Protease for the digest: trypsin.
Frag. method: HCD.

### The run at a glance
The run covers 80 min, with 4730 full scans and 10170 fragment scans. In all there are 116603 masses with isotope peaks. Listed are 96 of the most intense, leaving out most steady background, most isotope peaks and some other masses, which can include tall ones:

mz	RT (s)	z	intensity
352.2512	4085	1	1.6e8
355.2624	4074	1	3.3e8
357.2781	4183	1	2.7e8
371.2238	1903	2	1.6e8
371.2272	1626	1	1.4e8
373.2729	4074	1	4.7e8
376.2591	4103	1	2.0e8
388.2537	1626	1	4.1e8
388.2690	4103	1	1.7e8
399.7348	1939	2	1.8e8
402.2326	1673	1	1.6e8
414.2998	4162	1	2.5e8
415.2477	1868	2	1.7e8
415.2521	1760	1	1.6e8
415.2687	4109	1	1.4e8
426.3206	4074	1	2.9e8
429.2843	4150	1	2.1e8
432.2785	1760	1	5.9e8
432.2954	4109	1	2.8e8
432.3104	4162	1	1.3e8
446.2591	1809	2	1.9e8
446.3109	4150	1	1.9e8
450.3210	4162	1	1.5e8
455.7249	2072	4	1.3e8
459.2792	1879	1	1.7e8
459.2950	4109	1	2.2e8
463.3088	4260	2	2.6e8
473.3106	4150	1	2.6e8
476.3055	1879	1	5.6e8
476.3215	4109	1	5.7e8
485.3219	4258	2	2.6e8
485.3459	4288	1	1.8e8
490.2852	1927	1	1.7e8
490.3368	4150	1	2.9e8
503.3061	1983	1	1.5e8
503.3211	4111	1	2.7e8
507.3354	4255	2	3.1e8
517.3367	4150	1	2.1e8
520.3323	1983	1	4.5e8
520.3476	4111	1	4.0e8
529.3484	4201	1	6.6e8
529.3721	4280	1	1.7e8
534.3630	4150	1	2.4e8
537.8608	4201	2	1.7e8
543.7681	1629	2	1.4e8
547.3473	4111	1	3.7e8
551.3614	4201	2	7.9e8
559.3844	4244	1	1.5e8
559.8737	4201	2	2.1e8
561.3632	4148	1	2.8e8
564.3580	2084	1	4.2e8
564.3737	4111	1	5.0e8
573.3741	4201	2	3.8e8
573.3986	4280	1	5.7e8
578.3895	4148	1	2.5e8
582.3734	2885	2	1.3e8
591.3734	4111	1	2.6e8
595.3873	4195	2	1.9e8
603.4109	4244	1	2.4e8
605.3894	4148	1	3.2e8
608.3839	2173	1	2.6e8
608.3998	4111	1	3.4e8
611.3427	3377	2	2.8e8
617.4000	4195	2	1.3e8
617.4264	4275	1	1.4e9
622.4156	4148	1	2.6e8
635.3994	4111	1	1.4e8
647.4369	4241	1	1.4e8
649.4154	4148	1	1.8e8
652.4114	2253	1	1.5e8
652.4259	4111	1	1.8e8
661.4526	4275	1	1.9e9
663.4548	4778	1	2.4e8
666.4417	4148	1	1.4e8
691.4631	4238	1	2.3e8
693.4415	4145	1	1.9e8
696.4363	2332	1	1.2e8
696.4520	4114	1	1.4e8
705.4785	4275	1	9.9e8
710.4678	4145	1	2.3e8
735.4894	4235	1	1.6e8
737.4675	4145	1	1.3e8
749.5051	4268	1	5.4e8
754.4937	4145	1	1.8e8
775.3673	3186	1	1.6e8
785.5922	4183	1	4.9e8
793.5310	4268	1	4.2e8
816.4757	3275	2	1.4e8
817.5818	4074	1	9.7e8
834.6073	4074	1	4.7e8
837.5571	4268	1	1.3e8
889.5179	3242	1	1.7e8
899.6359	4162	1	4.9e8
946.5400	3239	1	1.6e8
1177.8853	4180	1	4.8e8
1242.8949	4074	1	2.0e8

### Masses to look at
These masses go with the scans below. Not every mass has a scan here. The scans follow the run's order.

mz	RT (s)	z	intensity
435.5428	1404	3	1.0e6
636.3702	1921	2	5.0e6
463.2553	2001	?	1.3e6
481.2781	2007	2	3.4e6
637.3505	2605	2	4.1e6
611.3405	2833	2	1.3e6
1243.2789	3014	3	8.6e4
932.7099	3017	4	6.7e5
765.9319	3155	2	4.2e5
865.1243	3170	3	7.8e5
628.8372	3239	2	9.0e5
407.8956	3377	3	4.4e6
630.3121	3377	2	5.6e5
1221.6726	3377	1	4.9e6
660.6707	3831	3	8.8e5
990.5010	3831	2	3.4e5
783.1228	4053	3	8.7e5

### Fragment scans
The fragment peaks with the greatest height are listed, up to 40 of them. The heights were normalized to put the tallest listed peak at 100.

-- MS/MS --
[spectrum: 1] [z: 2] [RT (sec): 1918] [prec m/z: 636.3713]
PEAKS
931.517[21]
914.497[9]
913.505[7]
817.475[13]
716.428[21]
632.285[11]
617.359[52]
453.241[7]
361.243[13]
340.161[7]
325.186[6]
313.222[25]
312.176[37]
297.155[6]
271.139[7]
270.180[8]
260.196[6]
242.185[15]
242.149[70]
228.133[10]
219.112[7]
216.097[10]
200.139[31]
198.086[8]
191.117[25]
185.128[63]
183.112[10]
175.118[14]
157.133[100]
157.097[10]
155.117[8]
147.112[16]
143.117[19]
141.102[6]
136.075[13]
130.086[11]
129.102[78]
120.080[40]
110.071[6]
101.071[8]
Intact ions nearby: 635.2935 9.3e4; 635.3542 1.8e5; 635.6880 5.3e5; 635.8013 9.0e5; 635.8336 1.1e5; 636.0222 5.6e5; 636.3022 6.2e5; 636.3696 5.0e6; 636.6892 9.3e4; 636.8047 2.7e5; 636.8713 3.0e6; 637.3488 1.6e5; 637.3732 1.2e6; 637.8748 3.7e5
Marked peaks:
147.112 y1 +K
260.196 y2 +L
361.243 y3 +T
617.359 y6 +GAQ
716.428 y7 +V
817.475 y8 +T
931.517 y9 +N
185.128 b2 +AL
242.149 b3 +G
129.102 y1-H2O
130.086 y1-NH3
242.185 y2-H2O
913.505 y9-H2O
914.497 y9-NH3
157.133 a2
157.097 int. GV
198.086 int. NT-H2O
216.097 int. NT
228.133 int. VGA
270.180 int. LGV
271.139 int. GVN
101.071 Q immonium
Matches:
1) ALGVNTVGAQTLK (99%)

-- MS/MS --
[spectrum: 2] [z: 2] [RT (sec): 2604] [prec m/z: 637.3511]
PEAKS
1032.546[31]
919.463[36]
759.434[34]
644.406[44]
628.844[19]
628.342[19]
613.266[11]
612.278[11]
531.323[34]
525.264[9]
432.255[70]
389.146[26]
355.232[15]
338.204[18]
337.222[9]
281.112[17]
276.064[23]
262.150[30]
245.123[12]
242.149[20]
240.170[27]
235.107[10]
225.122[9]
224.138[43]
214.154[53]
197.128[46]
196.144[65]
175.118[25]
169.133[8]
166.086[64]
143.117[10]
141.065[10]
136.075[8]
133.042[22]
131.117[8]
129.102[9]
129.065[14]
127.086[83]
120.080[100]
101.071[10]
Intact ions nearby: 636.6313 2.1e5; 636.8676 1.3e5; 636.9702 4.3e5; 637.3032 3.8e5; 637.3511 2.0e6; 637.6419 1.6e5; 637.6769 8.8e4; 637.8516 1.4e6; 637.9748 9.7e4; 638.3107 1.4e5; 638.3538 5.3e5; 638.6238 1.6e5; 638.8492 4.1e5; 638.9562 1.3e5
Marked peaks:
175.118 y1 +R
262.150 y2 +S
432.255 y4 +GI
531.323 y5 +V
644.406 y6 +L
759.434 y7 +D
919.463 y8 +C(+57.02)
1032.546 y9 +L
242.149 b2 +QL
355.232 b3 +L
245.123 y2-NH3
224.138 b2-H2O
225.122 b2-NH3
337.222 b3-H2O
338.204 b3-NH3
612.278 b5-H2O
613.266 b5-NH3
101.071 a1
214.154 a2
628.342 prec-H2O²⁺
276.064 int. C(+57.02)D
389.146 int. LC(+57.02)D
133.042 C(cam) immonium
628.844 prec-H2O²⁺+i
Matches:
1) QLLC(+57.02)DLVGISR (99%)

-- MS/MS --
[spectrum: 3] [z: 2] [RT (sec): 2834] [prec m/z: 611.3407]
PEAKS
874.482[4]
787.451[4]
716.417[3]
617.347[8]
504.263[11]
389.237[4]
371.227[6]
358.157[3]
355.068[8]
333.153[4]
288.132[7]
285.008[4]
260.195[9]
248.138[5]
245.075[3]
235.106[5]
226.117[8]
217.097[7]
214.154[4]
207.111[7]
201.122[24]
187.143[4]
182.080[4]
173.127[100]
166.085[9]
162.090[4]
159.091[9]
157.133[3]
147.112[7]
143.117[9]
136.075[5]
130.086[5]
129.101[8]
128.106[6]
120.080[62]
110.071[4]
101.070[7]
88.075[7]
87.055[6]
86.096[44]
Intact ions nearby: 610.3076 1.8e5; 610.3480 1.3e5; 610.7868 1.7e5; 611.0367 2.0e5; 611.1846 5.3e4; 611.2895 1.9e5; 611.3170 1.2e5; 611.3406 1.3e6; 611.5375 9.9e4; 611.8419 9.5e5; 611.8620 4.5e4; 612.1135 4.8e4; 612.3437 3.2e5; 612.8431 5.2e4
Marked peaks:
147.112 y1 +K
260.195 y2 +L
389.237 y3 +E
504.263 y4 +D
617.347 y5 +L
716.417 y6 +V
787.451 y7 +A
874.482 y8 +S
201.122 b2 +SI
129.101 y1-H2O
130.086 y1-NH3
371.227 y3-H2O
173.127 a2
207.111 int. FS-CO
217.097 int. FS-H2O
235.106 int. FS
245.075 int. DE
358.157 int. LDE
86.096 L/I immonium
120.080 F immonium
Matches:
1) SIFSAVLDELK (99%)

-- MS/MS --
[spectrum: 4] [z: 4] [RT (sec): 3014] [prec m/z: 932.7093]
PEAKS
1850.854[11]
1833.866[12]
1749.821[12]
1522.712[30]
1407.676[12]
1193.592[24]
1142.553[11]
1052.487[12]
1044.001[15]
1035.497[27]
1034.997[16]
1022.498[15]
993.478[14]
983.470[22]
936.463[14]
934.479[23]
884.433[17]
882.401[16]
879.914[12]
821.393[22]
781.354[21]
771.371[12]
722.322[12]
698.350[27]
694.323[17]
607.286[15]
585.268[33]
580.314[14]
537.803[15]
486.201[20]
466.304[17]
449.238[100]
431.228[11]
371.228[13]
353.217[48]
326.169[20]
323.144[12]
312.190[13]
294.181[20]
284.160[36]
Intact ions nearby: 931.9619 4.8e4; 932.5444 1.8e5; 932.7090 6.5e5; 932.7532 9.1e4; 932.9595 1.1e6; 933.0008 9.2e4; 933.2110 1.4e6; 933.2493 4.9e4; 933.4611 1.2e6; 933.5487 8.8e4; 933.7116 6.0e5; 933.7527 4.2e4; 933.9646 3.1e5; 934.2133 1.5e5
Marked peaks:
449.238 y4
771.371 y7 +HGQ
1142.553 y11
722.322 b6
821.393 b7 +V
934.479 b8 +I
879.914 b15²⁺
936.463 b16²⁺ +I
993.478 b17²⁺ +N
1044.001 b18²⁺ +T
431.228 y4-H2O
1034.997 b18-H2O²⁺
1035.497 b18-NH3²⁺
284.160 int. PVS
294.181 int. TPL-H2O
312.190 int. TPL
323.144 int. HGQ
326.169 int. PDL
486.201 int. PDLC(+57.02)
585.268 int. PDLC(+57.02)V
698.350 int. PDLC(+57.02)VI
Matches:
1) VHPDLC(+57.02)VIWVDAHTDINTPLTTSSGNLHGQPVSF (90%)

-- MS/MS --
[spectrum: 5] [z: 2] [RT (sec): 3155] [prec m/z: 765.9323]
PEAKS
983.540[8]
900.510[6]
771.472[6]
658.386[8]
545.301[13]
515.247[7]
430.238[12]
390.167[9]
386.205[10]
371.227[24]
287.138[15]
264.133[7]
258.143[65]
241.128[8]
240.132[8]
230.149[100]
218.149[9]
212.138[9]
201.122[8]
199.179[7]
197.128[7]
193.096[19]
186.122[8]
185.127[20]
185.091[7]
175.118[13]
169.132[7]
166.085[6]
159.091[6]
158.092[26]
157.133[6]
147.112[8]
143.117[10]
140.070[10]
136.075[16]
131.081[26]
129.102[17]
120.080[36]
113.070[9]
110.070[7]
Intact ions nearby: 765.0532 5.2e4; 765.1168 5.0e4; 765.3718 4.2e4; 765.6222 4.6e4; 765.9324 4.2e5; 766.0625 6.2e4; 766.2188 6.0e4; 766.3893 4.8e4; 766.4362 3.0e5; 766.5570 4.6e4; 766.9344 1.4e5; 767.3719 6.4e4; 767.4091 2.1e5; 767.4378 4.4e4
Marked peaks:
147.112 y1 +K
218.149 y2 +A
545.301 y5 +NNV
658.386 y6 +I
771.472 y7 +L
900.510 y8 +E
258.143 b2 +(+57.02)-TV
371.227 b3 +L
129.102 y1-H2O
201.122 y2-NH3
240.132 b2-H2O
131.081 a1
230.149 a2
390.167 int. IM(+15.99)E
Matches:
1) (+57.02)-TVLIM(+15.99)ELINNVAK (70%)

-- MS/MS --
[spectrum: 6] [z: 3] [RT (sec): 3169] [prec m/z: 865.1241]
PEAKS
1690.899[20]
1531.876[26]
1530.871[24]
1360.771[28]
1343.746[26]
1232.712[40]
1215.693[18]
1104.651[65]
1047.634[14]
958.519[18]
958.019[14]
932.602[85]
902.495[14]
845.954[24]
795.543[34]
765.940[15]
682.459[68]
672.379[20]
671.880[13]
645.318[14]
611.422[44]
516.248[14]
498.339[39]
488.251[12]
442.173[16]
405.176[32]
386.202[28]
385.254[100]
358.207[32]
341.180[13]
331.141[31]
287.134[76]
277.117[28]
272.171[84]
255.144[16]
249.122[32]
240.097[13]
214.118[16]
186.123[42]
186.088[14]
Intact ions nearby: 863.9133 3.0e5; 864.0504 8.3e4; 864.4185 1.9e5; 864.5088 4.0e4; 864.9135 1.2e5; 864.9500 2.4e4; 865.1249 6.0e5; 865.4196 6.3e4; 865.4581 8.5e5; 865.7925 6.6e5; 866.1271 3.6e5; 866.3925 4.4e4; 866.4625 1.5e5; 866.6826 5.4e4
Marked peaks:
272.171 y2 +PR
385.254 y3 +L
498.339 y4 +I
611.422 y5 +L
682.459 y6 +A
795.543 y7 +L
932.602 y8 +H
1047.634 y9 +D
1104.651 y10 +G
1232.712 y11 +Q
1360.771 y12 +Q
1530.871 y14 +GL
765.940 y14²⁺
1690.899 y15 +C(+57.02)
845.954 y15²⁺
902.495 y16²⁺ +I
287.134 b3 +TAN
386.202 b4 +V
255.144 y2-NH3
1343.746 y12-NH3
671.880 y12-H2O²⁺
672.379 y12-NH3²⁺
958.019 y17-NH3²⁺
516.248 b5-NH3
358.207 a4
186.088 int. AN
186.123 int. NV-CO
214.118 int. NV
249.122 int. FE-CO
277.117 int. FE
331.141 int. IC(+57.02)G
405.176 int. FEQ
958.519 y17-NH3²⁺+i
1531.876 y14+i
Matches:
1) TANVFEQIC(+57.02)GLQQGDHLALILPR (99%)

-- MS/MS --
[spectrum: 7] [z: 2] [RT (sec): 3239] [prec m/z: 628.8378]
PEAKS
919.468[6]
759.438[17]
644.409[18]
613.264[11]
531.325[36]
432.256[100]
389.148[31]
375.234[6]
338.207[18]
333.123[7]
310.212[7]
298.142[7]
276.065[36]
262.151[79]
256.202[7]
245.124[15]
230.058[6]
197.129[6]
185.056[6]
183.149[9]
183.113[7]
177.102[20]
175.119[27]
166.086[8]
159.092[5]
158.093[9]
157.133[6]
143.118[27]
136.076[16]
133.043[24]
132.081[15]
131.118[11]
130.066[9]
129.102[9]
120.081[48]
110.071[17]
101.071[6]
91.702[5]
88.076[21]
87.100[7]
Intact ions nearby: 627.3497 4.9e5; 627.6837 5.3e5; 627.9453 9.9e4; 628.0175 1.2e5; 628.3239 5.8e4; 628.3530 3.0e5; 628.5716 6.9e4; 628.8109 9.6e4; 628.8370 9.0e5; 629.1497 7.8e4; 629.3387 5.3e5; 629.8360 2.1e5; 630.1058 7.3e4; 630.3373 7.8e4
Compared with scan 2, this peptide measures about 17.03 Da lighter. Recurring here: scan 2's y1, y2, y4, y5, y6, y7 and y8. Moved by the same mass: scan 2's b3 to 338.207.
Marked peaks:
175.119 y1 +R
262.151 y2 +S
375.234 y3 +I
432.256 y4 +G
531.325 y5 +V
644.409 y6 +L
759.438 y7 +D
919.468 y8 +C(+57.02)
338.207 b3 +(-17.03)-QLL
613.264 b5 +C(+57.02)D
158.093 y1-NH3
245.124 y2-NH3
197.129 a2
310.212 a3
276.065 int. C(+57.02)D
389.148 int. LC(+57.02)D
101.071 Q immonium
133.043 C(cam) immonium
Matches:
1) (-17.03)-QLLC(+57.02)DLVGISR (99%)

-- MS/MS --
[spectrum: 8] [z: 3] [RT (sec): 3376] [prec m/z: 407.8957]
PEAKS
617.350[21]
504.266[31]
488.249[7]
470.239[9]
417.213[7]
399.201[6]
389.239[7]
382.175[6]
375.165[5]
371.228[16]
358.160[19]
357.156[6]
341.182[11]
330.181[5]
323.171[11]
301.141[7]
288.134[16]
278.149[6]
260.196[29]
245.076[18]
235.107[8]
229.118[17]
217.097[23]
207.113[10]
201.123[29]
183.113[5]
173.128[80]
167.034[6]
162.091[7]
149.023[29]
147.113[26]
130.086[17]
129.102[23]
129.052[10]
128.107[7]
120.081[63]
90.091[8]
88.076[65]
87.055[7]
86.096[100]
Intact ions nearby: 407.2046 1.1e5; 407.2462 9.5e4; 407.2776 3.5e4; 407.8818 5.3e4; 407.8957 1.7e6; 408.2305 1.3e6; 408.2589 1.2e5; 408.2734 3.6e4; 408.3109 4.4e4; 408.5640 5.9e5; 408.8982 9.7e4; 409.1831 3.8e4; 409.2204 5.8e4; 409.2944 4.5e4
Same neutral mass as scan 3, in a different charge state, but 9 min later. Recurring here: that scan's b2, y1, y2, y3, y4 and y5.
Marked peaks:
147.113 y1 +K
260.196 y2 +L
389.239 y3 +E
504.266 y4 +D
617.350 y5 +L
201.123 b2 +SI
129.102 y1-H2O
130.086 y1-NH3
371.228 y3-H2O
183.113 b2-H2O
330.181 b3-H2O
417.213 b4-H2O
488.249 b5-H2O
173.128 a2
207.113 int. FS-CO
217.097 int. FS-H2O
229.118 int. LD
235.107 int. FS
245.076 int. DE
358.160 int. LDE
86.096 L/I immonium
120.081 F immonium
Matches:
1) SIFSAVLDELK (99%)

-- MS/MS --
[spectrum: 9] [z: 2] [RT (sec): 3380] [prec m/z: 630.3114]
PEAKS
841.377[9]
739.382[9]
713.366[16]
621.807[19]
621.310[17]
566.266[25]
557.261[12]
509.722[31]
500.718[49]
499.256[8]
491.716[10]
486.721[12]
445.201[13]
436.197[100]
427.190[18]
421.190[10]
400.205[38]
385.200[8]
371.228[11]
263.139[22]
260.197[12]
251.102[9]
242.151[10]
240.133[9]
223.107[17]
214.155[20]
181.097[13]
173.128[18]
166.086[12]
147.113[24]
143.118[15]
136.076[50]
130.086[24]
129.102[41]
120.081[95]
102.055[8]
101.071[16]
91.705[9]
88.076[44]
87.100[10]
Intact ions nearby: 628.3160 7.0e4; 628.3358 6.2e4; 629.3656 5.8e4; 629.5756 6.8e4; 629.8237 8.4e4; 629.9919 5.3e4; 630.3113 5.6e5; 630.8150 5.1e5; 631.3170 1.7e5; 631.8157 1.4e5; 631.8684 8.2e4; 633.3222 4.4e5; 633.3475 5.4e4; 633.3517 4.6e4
Marked peaks:
147.113 y1 +K
260.197 y2 +L
557.261 b4
129.102 y1-H2O
130.086 y1-NH3
371.228 y3-H2O
621.310 prec-H2O²⁺
621.807 prec-NH3²⁺
101.071 Q immonium
102.055 E immonium
Matches:
1) (+57.02)-QLEEAENELK (30%)

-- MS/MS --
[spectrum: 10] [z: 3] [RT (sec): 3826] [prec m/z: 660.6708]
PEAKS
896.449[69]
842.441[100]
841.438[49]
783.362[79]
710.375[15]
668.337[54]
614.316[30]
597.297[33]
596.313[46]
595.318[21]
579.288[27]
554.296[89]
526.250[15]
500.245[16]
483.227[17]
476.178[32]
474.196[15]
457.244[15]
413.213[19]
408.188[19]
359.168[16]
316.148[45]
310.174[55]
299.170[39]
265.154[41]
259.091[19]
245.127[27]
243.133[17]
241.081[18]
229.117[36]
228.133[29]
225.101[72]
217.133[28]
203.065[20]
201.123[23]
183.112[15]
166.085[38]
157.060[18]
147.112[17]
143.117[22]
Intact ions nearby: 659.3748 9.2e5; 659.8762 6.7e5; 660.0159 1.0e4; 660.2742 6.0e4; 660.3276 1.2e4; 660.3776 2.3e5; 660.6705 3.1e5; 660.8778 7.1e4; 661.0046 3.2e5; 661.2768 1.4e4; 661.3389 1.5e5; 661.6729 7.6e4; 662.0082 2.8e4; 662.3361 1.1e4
Marked peaks:
147.112 y1 +K
310.174 y2 +Y
457.244 y3 +F
554.296 y4 +P
668.337 y5 +N
783.362 y6 +D
896.449 y7 +I
203.065 b2 +SD
316.148 b3 +L
614.316 b6 +LNA
526.250 b5-NH3
710.375 b7-NH3
201.123 int. DL-CO
217.133 int. PF-CO
228.133 int. LN
229.117 int. DL
241.081 int. EE-H2O
243.133 int. LE
245.127 int. PF
259.091 int. EE
299.170 int. LNA
359.168 int. NPF
408.188 int. PFY
474.196 int. DNPF
Matches:
1) SDLLNALEEVIDNPFYK (99%)

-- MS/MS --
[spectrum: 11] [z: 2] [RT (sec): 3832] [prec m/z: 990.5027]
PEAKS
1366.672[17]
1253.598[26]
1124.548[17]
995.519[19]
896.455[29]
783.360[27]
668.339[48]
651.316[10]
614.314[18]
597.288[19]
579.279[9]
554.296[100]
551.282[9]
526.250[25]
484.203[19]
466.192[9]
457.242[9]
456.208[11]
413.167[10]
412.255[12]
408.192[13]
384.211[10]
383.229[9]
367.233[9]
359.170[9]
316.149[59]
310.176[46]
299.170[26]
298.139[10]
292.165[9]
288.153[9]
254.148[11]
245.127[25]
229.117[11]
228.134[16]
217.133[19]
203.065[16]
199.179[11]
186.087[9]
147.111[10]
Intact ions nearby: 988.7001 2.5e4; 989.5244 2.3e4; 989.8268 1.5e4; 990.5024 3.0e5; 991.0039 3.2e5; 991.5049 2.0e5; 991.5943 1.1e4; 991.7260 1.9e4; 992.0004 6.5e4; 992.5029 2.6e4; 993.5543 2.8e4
Same neutral mass as scan 10, at another charge and at about the same time. Shared peaks include scan 10's b6, y1, y2, y3, y4, y5, y6 and y7.
Marked peaks:
147.111 y1 +K
310.176 y2 +Y
457.242 y3 +F
554.296 y4 +P
668.339 y5 +N
783.360 y6 +D
896.455 y7 +I
995.519 y8 +V
1124.548 y9 +E
1253.598 y10 +E
1366.672 y11 +L
203.065 b2 +SD
316.149 b3 +L
614.314 b6 +LNA
292.165 y2-H2O
651.316 y5-NH3
298.139 b3-H2O
526.250 b5-NH3
597.288 b6-NH3
288.153 a3
186.087 int. NA
217.133 int. PF-CO
228.134 int. LN
229.117 int. DL
245.127 int. PF
299.170 int. LNA
359.170 int. NPF
408.192 int. PFY
412.255 int. LLNA
Matches:
1) SDLLNALEEVIDNPFYK (99%)

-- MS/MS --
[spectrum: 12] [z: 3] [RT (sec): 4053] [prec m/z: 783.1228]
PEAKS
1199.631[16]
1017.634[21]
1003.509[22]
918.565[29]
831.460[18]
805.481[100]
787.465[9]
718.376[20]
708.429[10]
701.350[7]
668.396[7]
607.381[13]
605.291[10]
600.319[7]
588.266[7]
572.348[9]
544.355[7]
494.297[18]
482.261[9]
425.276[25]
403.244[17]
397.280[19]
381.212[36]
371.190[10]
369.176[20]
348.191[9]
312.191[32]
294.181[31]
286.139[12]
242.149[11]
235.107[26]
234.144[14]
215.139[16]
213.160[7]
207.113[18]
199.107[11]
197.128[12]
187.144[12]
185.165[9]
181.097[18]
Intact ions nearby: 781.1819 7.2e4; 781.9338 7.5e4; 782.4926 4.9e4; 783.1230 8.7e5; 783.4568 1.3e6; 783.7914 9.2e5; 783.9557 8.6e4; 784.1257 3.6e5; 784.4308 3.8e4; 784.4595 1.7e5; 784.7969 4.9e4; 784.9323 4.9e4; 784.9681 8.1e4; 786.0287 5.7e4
Marked peaks:
234.144 y2 +SK
381.212 y3 +F
494.297 y4 +I
607.381 y5 +L
708.429 y6 +T
805.481 y7 +P
403.244 y7²⁺
918.565 y8 +I
1017.634 y9 +V
235.107 b2 +YA
348.191 b3 +L
605.291 b5 +QE
718.376 b6 +L
831.460 b7 +L
1003.509 b9 +GD
787.465 y7-H2O
588.266 b5-NH3
701.350 b6-NH3
1199.631 b11-H2O
207.113 a2
181.097 int. PT-H2O
185.165 int. LV-CO
187.144 int. IT-CO
197.128 int. IT-H2O
199.107 int. PT
213.160 int. LV
215.139 int. IT
242.149 int. LQ
286.139 int. LGD
294.181 int. IPT-H2O
312.191 int. IPT
371.190 int. LQE
425.276 int. IPTL
Matches:
1) YALQELLGDITLVIPTLIFSK (99%)

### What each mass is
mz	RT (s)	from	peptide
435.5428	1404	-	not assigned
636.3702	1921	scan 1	ALGVNTVGAQTLK
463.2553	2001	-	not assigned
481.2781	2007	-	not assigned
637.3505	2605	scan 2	QLLC(+57.02)DLVGISR
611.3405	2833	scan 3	SIFSAVLDELK
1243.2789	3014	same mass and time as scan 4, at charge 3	VHPDLC(+57.02)VIWVDAHTDINTPLTTSSGNLHGQPVSF
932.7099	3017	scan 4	VHPDLC(+57.02)VIWVDAHTDINTPLTTSSGNLHGQPVSF
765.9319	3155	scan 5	(+57.02)-TVLIM(+15.99)ELINNVAK (uncertain)
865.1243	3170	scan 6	TANVFEQIC(+57.02)GLQQGDHLALILPR
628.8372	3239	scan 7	(-17.03)-QLLC(+57.02)DLVGISR
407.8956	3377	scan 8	SIFSAVLDELK
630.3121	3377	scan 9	(+57.02)-QLEEAENELK (only a guess)
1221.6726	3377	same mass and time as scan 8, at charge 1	SIFSAVLDELK
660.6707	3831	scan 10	SDLLNALEEVIDNPFYK
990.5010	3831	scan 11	SDLLNALEEVIDNPFYK
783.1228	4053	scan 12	YALQELLGDITLVIPTLIFSK